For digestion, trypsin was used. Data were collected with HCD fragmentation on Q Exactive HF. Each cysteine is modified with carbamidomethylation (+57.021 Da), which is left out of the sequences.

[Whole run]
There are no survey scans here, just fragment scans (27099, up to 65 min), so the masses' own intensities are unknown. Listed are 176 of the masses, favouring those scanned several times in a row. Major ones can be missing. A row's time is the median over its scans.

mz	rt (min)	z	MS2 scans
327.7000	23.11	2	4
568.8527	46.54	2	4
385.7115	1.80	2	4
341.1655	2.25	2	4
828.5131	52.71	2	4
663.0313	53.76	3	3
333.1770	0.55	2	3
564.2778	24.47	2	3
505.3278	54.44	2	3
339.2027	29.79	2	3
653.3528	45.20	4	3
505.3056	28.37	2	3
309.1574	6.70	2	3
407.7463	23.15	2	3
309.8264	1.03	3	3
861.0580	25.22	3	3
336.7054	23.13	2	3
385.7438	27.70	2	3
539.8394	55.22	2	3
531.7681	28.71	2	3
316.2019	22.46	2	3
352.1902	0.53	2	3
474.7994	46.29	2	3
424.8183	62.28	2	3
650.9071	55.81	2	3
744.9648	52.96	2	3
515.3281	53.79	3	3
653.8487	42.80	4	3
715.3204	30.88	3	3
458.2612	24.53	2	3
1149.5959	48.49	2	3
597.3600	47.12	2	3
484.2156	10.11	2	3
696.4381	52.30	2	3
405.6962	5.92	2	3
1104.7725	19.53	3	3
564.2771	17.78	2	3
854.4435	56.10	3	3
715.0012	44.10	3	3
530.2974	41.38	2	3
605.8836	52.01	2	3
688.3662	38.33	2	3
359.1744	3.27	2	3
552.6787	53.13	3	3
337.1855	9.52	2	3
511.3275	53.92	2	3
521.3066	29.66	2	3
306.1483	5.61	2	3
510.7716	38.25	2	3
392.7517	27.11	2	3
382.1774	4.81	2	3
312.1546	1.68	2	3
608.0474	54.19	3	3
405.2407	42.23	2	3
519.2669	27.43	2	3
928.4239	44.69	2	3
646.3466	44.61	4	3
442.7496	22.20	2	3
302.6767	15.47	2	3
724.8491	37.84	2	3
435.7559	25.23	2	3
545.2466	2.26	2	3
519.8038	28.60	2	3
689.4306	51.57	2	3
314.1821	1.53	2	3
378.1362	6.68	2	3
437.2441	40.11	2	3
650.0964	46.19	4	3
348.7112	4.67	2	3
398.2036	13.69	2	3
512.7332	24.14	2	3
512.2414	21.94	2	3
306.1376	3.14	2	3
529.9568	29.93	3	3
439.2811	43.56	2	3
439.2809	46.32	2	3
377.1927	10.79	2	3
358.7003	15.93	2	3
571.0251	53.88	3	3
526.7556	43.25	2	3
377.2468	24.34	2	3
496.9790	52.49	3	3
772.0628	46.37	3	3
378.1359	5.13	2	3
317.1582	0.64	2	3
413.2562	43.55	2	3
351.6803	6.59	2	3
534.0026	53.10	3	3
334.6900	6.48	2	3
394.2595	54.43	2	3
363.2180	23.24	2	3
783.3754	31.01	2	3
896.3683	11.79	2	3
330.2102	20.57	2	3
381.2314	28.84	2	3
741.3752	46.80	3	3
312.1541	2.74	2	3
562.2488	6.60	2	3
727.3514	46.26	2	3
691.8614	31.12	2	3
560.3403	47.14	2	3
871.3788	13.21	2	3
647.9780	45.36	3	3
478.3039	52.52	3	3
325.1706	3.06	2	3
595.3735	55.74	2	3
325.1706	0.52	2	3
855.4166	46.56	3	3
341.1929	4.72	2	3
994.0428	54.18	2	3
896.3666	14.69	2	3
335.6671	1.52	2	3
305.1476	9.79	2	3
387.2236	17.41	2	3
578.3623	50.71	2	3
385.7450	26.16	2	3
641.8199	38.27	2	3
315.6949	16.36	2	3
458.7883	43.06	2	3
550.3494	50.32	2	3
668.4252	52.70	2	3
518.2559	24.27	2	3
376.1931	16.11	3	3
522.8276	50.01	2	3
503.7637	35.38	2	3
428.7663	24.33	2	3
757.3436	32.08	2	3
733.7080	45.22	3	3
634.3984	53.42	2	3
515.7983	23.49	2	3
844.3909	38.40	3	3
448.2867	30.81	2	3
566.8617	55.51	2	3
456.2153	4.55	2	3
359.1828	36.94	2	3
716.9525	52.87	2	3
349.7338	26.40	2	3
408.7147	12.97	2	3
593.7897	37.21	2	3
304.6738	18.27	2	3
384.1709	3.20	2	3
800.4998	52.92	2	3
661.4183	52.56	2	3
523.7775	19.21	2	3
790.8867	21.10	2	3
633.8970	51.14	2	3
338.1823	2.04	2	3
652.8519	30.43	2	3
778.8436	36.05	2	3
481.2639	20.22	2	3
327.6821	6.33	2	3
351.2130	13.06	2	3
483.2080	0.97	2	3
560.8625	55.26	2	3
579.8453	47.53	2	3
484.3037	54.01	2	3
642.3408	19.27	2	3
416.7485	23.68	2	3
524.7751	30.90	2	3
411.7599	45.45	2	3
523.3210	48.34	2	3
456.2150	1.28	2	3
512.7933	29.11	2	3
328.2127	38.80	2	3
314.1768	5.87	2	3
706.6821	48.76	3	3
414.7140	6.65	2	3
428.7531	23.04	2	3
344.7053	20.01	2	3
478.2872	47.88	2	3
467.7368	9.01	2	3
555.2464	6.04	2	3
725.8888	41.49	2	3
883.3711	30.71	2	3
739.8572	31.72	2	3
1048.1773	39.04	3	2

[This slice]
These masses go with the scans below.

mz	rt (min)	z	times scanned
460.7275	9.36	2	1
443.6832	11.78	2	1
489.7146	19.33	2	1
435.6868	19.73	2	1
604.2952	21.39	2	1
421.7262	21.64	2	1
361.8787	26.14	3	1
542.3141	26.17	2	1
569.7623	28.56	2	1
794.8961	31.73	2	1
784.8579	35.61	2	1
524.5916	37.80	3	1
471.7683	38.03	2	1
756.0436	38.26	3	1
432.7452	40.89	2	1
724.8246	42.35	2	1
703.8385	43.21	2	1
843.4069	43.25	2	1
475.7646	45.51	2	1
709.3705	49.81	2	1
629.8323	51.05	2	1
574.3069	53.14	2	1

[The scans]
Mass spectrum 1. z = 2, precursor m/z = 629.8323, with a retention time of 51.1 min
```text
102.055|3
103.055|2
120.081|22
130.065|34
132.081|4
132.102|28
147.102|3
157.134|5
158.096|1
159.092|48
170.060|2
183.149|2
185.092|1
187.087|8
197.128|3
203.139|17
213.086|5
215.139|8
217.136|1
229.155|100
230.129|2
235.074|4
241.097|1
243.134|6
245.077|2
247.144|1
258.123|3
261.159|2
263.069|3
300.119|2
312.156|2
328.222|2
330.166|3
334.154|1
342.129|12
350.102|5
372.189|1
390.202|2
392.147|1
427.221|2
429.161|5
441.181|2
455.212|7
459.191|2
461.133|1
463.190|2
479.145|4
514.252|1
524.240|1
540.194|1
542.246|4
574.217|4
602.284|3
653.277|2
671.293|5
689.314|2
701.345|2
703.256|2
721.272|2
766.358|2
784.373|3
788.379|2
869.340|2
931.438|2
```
Match: LESPDEIFVPL
Match probability: 0.99
Explained peaks: E immonium (102.055); F immonium (120.081); y1 (132.102); int. SP (185.092); int. VP (197.128); int. PD (213.086); a2 (215.139); y2 (229.155); b2 (243.134); int. DE (245.077); int. FV (247.144); int. IF (261.159); int. SPD (300.119); b3-H2O (312.156); y3 (328.222); b3 (330.166); int. PDE (342.129); int. EIF-H2O (372.189); int. EIF (390.202); b4 (427.221); int. ESPD (429.161); int. PDEI (455.212); a5 (514.252); b5-H2O (524.240); b5 (542.246); int. PDEIF (602.284); b6-H2O (653.277); b6 (671.293); b7-H2O (766.358); b7 (784.373); b8 (931.438)

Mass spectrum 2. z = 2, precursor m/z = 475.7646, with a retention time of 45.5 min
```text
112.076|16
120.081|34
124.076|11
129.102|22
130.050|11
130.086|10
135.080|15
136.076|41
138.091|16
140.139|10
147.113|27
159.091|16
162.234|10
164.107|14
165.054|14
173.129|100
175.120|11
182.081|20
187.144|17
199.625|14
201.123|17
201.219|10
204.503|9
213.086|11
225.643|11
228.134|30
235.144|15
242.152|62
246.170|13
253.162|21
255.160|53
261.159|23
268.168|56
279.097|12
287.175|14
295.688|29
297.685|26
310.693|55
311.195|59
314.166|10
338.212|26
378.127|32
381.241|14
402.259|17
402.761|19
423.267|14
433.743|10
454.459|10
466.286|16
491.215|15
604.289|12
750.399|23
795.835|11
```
Match: no peptide assigned

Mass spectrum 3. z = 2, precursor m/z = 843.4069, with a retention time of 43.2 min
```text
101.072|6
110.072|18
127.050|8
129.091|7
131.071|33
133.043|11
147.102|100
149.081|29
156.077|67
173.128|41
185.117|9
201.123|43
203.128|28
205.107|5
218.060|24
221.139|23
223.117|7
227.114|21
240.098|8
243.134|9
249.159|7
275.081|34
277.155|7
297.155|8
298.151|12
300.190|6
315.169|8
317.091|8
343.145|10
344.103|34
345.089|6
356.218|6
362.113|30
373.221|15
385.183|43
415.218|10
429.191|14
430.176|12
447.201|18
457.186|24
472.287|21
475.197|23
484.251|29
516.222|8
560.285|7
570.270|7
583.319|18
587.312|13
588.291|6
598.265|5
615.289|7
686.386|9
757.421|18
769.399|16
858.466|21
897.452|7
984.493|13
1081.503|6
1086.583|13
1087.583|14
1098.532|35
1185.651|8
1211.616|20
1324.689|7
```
Match: no confident match

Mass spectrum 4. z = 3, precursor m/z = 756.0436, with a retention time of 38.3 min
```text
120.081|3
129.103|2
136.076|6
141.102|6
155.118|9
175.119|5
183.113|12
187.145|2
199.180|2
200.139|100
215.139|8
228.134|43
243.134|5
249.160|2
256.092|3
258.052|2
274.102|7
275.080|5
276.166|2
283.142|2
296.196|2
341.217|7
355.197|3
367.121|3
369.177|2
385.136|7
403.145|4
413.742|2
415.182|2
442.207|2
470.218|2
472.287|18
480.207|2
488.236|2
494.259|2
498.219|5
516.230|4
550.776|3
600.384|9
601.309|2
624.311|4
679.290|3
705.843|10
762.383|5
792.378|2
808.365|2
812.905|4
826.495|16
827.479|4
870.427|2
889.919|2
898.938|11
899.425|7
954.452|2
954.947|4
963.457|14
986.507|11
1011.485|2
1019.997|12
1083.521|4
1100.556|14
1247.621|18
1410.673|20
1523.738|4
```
Match: unknown

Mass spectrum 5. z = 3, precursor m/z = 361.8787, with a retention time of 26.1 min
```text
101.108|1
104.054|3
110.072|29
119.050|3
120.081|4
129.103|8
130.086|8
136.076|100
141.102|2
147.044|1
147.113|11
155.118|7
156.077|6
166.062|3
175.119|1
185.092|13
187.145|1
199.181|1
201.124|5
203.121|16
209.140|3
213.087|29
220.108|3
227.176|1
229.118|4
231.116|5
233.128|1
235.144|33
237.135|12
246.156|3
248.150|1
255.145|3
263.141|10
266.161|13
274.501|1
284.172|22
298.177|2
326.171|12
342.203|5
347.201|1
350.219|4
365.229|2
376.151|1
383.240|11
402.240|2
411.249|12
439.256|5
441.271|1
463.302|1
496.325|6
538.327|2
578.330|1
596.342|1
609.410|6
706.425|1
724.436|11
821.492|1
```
Match: VYPDIIVHK
Match probability: 0.99
Explained peaks: K immonium (101.108); H immonium (110.072); y1-H2O (129.103); y1-NH3 (130.086); Y immonium (136.076); y1 (147.113); int. PD-CO (185.092); int. II-CO (199.181); int. DI-CO (201.124); int. VH-CO (209.140); int. PD (213.087); int. II (227.176); int. DI (229.118); a2 (235.144); int. VH (237.135); b2 (263.141); y2-H2O (266.161); y7+++ (274.501); y2 (284.172); int. PDI (326.171); int. DII (342.203); int. IVH (350.219); y3-H2O (365.229); int. YPD (376.151); y3 (383.240); y7-H2O++ (402.240); y7++ (411.249); int. PDII (439.256); int. DIIV (441.271); int. IIVH (463.302); y4 (496.325); int. PDIIV (538.327); y5 (609.410); y6-H2O (706.425); y6 (724.436); y7 (821.492)

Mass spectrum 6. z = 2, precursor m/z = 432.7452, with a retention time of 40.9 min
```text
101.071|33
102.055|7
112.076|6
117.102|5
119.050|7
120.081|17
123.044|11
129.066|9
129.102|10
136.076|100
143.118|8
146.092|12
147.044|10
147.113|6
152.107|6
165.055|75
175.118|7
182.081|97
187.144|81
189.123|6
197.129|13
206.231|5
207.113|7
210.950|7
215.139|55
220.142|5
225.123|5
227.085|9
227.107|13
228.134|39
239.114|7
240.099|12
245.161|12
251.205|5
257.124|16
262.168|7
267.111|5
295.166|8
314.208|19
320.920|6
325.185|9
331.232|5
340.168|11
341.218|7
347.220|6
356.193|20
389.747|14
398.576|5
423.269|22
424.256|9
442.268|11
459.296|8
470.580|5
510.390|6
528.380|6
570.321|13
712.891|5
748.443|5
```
Match: TLVQQLY
Match probability: 0.95
Explained peaks: Q immonium (101.071); Y immonium (136.076); y1 (182.081); a2 (187.144); b2-H2O (197.129); b2 (215.139); int. VQ (228.134); int. QQ (257.124); y2 (295.166); b3 (314.208); int. LVQ (341.218); int. VQQ (356.193); b4-H2O (424.256); b4 (442.268); b5 (570.321)

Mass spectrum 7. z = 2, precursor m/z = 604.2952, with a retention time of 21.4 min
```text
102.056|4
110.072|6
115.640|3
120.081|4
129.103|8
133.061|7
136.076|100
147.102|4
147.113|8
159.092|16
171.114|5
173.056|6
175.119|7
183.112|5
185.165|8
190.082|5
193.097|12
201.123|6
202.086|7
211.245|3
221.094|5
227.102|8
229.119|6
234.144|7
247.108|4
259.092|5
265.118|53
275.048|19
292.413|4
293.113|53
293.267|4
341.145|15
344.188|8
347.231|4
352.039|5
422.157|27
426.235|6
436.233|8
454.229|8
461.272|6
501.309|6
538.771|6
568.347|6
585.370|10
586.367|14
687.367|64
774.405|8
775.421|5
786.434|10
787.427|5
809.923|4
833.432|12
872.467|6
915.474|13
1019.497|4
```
Match: YEEVPENISK
Match probability: 0.99
Explained peaks: E immonium (102.056); y1-H2O (129.103); Y immonium (136.076); y1 (147.113); int. IS-H2O (183.112); int. IS (201.123); int. PE (227.102); int. EV (229.119); y2 (234.144); int. EE (259.092); a2 (265.118); b2 (293.113); int. PEN (341.145); y6++ (344.188); y3 (347.231); b3 (422.157); int. PENI (454.229); y4 (461.272); y6 (687.367); y7 (786.434); y8 (915.474)

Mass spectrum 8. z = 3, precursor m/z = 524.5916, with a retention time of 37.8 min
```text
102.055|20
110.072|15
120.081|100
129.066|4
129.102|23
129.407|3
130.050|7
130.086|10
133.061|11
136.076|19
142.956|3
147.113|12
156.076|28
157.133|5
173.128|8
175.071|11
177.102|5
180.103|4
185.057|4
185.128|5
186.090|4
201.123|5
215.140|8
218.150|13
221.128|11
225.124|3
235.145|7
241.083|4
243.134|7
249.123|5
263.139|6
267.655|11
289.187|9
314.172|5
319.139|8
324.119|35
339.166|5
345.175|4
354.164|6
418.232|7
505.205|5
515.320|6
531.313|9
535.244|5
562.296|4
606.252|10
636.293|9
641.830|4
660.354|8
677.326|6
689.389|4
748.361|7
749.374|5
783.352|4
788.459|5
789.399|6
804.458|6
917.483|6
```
Match: KDSGFTFEELEAAK
Match probability: 0.99
Explained peaks: E immonium (102.055); F immonium (120.081); y1-H2O (129.102); y1-NH3 (130.086); y1 (147.113); y2-NH3 (201.123); y2 (218.150); y3 (289.187); int. LEA (314.172); y4 (418.232); y5 (531.313); b5 (535.244); b6 (636.293); y6 (660.354); y7 (789.399)

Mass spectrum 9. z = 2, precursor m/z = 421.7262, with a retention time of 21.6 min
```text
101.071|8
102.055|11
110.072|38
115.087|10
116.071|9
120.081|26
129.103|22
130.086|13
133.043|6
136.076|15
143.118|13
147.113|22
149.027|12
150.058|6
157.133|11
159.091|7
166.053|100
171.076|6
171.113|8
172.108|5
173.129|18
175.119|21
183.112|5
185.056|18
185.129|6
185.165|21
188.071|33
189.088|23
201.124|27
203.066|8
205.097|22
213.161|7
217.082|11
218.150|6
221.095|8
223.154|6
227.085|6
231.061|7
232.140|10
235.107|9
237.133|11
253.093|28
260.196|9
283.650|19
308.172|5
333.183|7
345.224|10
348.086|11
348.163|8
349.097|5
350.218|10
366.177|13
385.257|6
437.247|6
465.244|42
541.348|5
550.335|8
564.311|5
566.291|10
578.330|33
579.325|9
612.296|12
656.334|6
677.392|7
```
Match: LVHDLVM(ox)
Match probability: 0.98
Explained peaks: y1-CH4SO (102.055); H immonium (110.072); y1 (166.053); a2 (185.165); y2-CH4SO (201.124); b2 (213.161); b3 (350.218); int. HDL (366.177); a4 (437.247); b4 (465.244); a5 (550.335); y5-CH4SO (566.291); b5 (578.330); b6 (677.392)

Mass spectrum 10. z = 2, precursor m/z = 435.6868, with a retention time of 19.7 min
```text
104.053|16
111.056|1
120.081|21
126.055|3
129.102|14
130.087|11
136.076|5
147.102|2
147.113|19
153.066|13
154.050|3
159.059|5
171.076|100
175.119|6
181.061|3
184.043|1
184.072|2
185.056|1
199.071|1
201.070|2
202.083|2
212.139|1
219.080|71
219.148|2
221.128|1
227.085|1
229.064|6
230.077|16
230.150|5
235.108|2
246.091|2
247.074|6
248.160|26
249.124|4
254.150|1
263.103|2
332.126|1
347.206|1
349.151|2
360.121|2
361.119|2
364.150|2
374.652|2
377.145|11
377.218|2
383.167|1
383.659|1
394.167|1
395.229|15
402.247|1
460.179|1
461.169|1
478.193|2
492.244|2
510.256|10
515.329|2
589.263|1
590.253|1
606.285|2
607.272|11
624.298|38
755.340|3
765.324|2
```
Match: DMNDFTK
Match probability: 0.99
Explained peaks: M immonium (104.053); F immonium (120.081); y1-H2O (129.102); y1-NH3 (130.087); y1 (147.113); int. ND-CO (202.083); a2 (219.080); int. FT-CO (221.128); b2-H2O (229.064); int. ND (230.077); y2-H2O (230.150); int. DF-CO (235.108); int. MN (246.091); b2 (247.074); y2 (248.160); int. FT (249.124); int. DF (263.103); b3 (361.119); int. DFT (364.150); int. NDF (377.145); y3-H2O (377.218); y3 (395.229); int. NDFT (478.193); y4-H2O (492.244); y4 (510.256); y5-H2O (606.285); y5-NH3 (607.272); y5 (624.298); y6 (755.340)

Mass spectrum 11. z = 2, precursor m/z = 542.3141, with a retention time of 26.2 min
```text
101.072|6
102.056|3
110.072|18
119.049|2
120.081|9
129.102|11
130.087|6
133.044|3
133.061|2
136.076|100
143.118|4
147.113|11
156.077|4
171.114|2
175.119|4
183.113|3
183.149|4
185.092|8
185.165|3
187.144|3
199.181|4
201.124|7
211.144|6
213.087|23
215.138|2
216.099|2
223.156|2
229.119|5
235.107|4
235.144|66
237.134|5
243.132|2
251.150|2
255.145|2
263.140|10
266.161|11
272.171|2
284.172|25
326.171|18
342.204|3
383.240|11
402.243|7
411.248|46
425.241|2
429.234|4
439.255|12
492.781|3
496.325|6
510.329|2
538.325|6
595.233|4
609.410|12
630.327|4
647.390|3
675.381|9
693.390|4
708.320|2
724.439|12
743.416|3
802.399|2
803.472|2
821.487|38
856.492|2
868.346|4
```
Same neutral mass as scan 5, at another charge and at about the same time. Shared peaks include that scan's y1, y2, y3, y4, y5, y6, y7 and y7++.
Match: VYPDIIVHK
Match probability: 0.99
Explained peaks: H immonium (110.072); y1-H2O (129.102); y1-NH3 (130.087); Y immonium (136.076); y1 (147.113); int. PD-CO (185.092); int. DI-CO (201.124); int. PD (213.087); int. DI (229.119); a2 (235.144); int. VH (237.134); b2 (263.140); y2-H2O (266.161); y2 (284.172); int. PDI (326.171); int. DII (342.204); y3 (383.240); y7-H2O++ (402.243); y7++ (411.248); int. PDII (439.255); y8++ (492.781); y4 (496.325); int. PDIIV (538.325); y5 (609.410); int. PDIIVH (675.381); y6 (724.439); y7-H2O (803.472); y7 (821.487)

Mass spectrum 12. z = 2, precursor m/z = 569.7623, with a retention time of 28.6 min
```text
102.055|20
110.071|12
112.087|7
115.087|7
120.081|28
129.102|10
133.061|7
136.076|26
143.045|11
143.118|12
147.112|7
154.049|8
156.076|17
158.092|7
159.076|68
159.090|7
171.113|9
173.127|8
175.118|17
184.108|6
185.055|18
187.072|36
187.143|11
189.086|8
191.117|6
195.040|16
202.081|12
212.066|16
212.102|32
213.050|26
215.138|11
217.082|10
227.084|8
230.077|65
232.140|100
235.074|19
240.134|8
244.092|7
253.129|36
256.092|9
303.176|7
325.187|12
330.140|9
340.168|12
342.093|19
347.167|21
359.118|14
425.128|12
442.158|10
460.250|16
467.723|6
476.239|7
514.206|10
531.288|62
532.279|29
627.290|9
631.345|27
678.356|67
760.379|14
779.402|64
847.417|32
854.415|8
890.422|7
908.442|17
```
Match: DNETFALDGR at M+1
Match probability: 0.99
Explained peaks: E immonium (102.055); R-NH3 immonium (112.087); F immonium (120.081); y1-NH3 (158.092); y1 (175.118); a2 (202.081); b2-H2O (212.066); b2-NH3 (213.050); b2 (230.077); y2 (232.140); int. NE (244.092); y3-NH3 (330.140); b3-NH3 (342.093); y3 (347.167); b3 (359.118); b4-H2O (442.158); y4 (460.250); y5 (531.288); y6 (678.356); y7 (779.402); y8 (908.442)

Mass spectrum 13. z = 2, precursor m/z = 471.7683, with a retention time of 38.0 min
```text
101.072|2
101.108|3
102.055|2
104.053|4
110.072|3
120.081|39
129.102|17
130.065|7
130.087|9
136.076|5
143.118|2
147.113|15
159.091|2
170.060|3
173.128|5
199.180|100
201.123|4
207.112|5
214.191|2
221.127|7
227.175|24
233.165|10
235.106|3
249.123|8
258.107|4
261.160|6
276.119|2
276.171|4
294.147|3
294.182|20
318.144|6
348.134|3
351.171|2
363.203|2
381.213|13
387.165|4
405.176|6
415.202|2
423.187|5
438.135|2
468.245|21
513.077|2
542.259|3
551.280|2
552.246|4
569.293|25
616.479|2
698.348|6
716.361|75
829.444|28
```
Match: ILFTSSFK
Match probability: 0.99
Explained peaks: K immonium (101.108); F immonium (120.081); y1-H2O (129.102); y1-NH3 (130.087); y1 (147.113); a2 (199.180); int. SF-CO (207.112); int. FT-CO (221.127); b2 (227.175); int. LF-CO (233.165); int. SF (235.106); int. FT (249.123); int. TSS-H2O (258.107); int. LF (261.160); int. TSS (276.119); y2-H2O (276.171); y2 (294.182); y3-H2O (363.203); y3 (381.213); int. FTSS (423.187); y4 (468.245); y5-H2O (551.280); y5 (569.293); y6-H2O (698.348); y6 (716.361); y7 (829.444)

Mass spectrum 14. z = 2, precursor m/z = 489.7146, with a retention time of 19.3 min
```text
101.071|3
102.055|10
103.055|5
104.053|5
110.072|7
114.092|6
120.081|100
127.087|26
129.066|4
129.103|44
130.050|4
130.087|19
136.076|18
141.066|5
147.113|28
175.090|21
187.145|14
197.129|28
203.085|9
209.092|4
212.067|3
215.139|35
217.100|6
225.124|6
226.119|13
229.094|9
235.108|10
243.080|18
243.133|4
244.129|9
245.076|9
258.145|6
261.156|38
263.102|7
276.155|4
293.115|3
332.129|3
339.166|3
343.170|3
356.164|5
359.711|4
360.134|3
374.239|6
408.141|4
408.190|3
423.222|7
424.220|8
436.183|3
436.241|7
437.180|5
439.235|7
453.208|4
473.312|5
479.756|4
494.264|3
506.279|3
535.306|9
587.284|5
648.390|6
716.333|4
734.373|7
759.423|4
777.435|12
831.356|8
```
Match: FDEYYNK
Match probability: 0.99
Explained peaks: E immonium (102.055); F immonium (120.081); y1-H2O (129.103); y1-NH3 (130.087); Y immonium (136.076); y1 (147.113); a2 (235.108); y2-NH3 (244.129); y2 (261.156); b2 (263.102); int. DEY (408.141); y3 (424.220); y4 (587.284); y5 (716.333); y6 (831.356)

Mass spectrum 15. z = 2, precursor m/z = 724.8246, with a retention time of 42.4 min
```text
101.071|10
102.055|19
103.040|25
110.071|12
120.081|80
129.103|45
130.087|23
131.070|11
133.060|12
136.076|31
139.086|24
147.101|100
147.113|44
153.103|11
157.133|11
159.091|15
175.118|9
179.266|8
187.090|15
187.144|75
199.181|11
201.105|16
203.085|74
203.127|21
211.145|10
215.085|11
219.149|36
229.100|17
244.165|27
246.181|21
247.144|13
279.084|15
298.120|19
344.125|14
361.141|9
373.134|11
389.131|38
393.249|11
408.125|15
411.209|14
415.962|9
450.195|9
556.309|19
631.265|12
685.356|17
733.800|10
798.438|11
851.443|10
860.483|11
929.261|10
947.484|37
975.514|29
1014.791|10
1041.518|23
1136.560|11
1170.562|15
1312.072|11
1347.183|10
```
Match: M(ox)MEDQIEYFVK
Match probability: 0.70
Close rivals: MM(ox)EDQIEYFVK (0.25)
Positional isomers that this scan does not fully resolve.
Explained peaks for the first candidate: Q immonium (101.071); E immonium (102.055); F immonium (120.081); y1-H2O (129.103); y1-NH3 (130.087); Y immonium (136.076); y1 (147.113); b2-CH4SO (215.085); y2 (246.181); b2 (279.084); b3-CH4SO (344.125); int. EDQ (373.134); y3 (393.249); b3 (408.125); y4 (556.309); y5 (685.356); y6 (798.438); y8 (1041.518); y9 (1170.562)

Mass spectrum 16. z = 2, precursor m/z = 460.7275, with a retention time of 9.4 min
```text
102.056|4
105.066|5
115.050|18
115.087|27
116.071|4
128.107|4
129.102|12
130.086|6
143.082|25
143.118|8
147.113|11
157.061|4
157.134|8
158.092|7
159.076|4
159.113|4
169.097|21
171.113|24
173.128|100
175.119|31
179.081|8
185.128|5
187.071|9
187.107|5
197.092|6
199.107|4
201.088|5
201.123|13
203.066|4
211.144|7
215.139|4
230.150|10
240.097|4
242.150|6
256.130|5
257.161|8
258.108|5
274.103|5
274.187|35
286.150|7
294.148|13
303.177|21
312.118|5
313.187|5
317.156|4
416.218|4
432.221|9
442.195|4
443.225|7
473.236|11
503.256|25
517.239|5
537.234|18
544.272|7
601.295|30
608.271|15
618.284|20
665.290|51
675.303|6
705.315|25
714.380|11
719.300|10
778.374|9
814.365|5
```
Match: AALGAGGEM(ox)K
Match probability: 0.99
Explained peaks: E immonium (102.056); a2 (115.087); y1-H2O (129.102); y1-NH3 (130.086); b2 (143.082); y1 (147.113); y2-CH4SO (230.150); int. ALG (242.150); y2 (294.148); b4 (313.187); y5-CH4SO (473.236); y5 (537.234); y6-CH4SO (544.272); y7-CH4SO (601.295); y6 (608.271); y7 (665.290); y8-CH4SO (714.380); y8 (778.374)

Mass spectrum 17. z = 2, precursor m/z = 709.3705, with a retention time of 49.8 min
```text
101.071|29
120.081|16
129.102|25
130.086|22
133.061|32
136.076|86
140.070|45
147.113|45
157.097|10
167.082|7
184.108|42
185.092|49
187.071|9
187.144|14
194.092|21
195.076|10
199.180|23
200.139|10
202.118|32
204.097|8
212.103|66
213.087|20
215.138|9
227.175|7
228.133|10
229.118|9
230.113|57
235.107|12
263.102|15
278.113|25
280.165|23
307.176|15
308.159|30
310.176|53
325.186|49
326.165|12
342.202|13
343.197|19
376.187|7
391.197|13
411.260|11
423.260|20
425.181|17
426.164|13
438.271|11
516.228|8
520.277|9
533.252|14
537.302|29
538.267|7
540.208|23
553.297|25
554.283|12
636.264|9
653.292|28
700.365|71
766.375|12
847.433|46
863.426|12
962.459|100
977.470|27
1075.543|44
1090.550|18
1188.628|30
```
Match: QTLIDFYNLYK
Match probability: 0.99
Explained peaks: a1 (101.071); F immonium (120.081); y1-H2O (129.102); y1-NH3 (130.086); Y immonium (136.076); y1 (147.113); int. TL-CO (187.144); int. LI-CO (199.180); int. NL-CO (200.139); a2 (202.118); b2-H2O (212.103); b2-NH3 (213.087); int. TL (215.138); int. LI (227.175); int. NL (228.133); int. ID (229.118); b2 (230.113); int. DF-CO (235.107); int. DF (263.102); int. YN (278.113); y2 (310.176); b3-H2O (325.186); int. LID (342.202); b3 (343.197); int. IDF (376.187); int. YNL (391.197); y3 (423.260); int. FYN (425.181); int. DFY (426.164); b4-H2O (438.271); y4-NH3 (520.277); y4 (537.302); int. FYNL (538.267); int. DFYN (540.208); b5-H2O (553.297); b5-NH3 (554.283); y5 (700.365); y6 (847.433); b7-H2O (863.426); y7 (962.459); b8-H2O (977.470); y8 (1075.543); b9-H2O (1090.550); y9 (1188.628)

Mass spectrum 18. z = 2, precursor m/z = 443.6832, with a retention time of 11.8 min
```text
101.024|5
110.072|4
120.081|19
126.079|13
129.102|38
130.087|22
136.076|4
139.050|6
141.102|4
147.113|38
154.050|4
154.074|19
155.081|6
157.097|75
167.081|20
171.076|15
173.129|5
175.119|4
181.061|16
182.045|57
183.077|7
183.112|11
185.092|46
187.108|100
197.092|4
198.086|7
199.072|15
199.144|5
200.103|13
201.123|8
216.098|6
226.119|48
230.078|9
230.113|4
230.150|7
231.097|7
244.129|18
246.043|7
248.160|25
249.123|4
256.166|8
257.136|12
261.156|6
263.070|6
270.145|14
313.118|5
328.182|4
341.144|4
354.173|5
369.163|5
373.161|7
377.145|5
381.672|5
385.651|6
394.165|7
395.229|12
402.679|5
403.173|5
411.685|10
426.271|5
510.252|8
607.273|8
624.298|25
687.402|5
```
Compared with scan 10, the neutral mass is about 15.99 Da heavier. Recurring here: that scan's y1, y2, y3, y4 and y5. Shifted by that mass: scan 10's b2 to 263.070.
Match: DM(ox)NDFTK
Match probability: 0.99
Explained peaks: F immonium (120.081); y1-H2O (129.102); y1-NH3 (130.087); y1 (147.113); b2-CH4SO (199.072); y2-H2O (230.150); y2 (248.160); b2 (263.070); y3 (395.229); precursor-CH4SO++ (411.685); y4 (510.252); y5-NH3 (607.273); y5 (624.298)

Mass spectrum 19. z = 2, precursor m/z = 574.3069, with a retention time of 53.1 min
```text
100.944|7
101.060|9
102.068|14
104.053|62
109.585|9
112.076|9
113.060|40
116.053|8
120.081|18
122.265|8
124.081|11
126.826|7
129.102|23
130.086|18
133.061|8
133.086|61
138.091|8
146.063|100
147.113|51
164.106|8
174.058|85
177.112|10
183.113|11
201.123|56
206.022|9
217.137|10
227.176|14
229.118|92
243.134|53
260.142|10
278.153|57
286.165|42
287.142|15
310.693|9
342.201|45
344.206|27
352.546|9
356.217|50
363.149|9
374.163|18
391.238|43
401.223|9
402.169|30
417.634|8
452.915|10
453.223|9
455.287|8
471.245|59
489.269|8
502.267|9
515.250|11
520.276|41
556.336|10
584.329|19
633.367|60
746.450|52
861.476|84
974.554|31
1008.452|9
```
Match: (ac)-MLDILEIMK
Match probability: 0.99
Explained peaks: M immonium (104.053); y1-H2O (129.102); y1-NH3 (130.086); a1 (146.063); y1 (147.113); b1 (174.058); int. LD-CO (201.123); int. IL (227.176); int. LD (229.118); int. LE (243.134); y2-H2O (260.142); y2 (278.153); b2 (287.142); int. LDI (342.201); int. ILE (356.217); y3 (391.238); b3 (402.169); int. LDIL (455.287); int. DILE (471.245); y4-H2O (502.267); b4 (515.250); y4 (520.276); y5 (633.367); y6 (746.450); y7 (861.476); y8 (974.554)

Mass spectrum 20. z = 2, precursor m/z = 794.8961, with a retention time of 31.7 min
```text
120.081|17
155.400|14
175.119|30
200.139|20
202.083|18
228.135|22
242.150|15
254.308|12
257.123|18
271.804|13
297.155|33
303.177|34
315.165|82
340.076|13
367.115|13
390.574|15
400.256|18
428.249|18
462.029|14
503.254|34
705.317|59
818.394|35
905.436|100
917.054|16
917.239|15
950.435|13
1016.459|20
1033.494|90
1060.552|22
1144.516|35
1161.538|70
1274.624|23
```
Match: ISNLQQSISDAEQR
Match probability: 0.99
Explained peaks: y1 (175.119); int. NL-CO (200.139); int. SN (202.083); int. NL (228.135); int. LQ (242.150); int. QQ (257.123); b3-H2O (297.155); y2 (303.177); b3 (315.165); a4 (400.256); b4 (428.249); y4 (503.254); y6 (705.317); y7 (818.394); y8 (905.436); y9-NH3 (1016.459); y9 (1033.494); y10-NH3 (1144.516); y10 (1161.538); y11 (1274.624)

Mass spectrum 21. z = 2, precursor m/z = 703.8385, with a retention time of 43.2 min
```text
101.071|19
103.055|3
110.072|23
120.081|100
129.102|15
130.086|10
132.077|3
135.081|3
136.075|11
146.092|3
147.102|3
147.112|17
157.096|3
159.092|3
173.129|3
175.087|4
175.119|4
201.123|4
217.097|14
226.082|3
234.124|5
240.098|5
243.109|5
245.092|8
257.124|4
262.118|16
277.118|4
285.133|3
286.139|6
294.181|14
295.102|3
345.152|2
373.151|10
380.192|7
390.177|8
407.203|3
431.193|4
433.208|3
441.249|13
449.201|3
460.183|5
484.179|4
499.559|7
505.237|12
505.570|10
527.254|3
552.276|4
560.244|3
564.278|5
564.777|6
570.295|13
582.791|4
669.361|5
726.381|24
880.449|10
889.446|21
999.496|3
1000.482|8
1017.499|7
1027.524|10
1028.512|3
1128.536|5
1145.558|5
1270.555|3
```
Match: FNQQYGVEFFK
Match probability: 0.99
Explained peaks: Q immonium (101.071); F immonium (120.081); y1-H2O (129.102); y1-NH3 (130.086); Y immonium (136.075); y1 (147.112); int. GV (157.096); a2 (234.124); int. NQ (243.109); b2-NH3 (245.092); int. QQ (257.124); b2 (262.118); int. EF (277.118); int. GVE (286.139); y2 (294.181); b3-NH3 (373.151); b3 (390.177); int. GVEF (433.208); y3 (441.249); int. YGVE (449.201); y4-H2O (552.276); y9-H2O++ (564.278); y9-NH3++ (564.777); y4 (570.295); y5 (669.361); y6 (726.381); y7 (889.446); y8-H2O (999.496); y8-NH3 (1000.482); y8 (1017.499); y9-NH3 (1128.536); y9 (1145.558)

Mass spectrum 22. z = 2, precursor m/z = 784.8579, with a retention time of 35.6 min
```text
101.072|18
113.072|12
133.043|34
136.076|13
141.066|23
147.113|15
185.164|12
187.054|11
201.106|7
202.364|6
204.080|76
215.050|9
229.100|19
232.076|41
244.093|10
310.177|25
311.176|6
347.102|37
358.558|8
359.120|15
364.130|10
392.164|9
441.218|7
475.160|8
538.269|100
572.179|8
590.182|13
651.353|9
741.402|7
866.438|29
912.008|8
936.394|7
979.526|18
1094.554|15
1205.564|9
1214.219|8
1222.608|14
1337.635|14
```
Match: CADQDITNLPMYK
Match probability: 0.99
Explained peaks: Q immonium (101.072); a1 (133.043); Y immonium (136.076); y1 (147.113); int. PM-CO (201.106); a2 (204.080); int. PM (229.100); b2 (232.076); int. DQ (244.093); y2 (310.177); b3 (347.102); int. DQD (359.120); int. PMY (392.164); y3 (441.218); b4 (475.160); y4 (538.269); b5-H2O (572.179); b5 (590.182); y5 (651.353); y7 (866.438); y8 (979.526); y9 (1094.554); y10 (1222.608); y11 (1337.635)

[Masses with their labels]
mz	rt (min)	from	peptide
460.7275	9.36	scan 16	AALGAGGEM(ox)K
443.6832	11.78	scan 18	DM(ox)NDFTK
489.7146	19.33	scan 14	FDEYYNK
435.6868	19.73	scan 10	DMNDFTK
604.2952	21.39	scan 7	YEEVPENISK
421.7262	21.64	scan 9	LVHDLVM(ox)
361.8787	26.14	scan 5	VYPDIIVHK
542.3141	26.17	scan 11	VYPDIIVHK
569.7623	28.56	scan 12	DNETFALDGR at M+1
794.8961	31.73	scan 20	ISNLQQSISDAEQR
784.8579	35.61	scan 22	CADQDITNLPMYK
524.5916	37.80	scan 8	KDSGFTFEELEAAK
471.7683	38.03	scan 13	ILFTSSFK
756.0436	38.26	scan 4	no label
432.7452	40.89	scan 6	TLVQQLY
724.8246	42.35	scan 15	M(ox)MEDQIEYFVK (site uncertain)
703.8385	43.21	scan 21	FNQQYGVEFFK
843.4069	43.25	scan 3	no label
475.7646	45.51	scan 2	no label
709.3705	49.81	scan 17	QTLIDFYNLYK
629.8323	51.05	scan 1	LESPDEIFVPL
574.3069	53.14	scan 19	(ac)-MLDILEIMK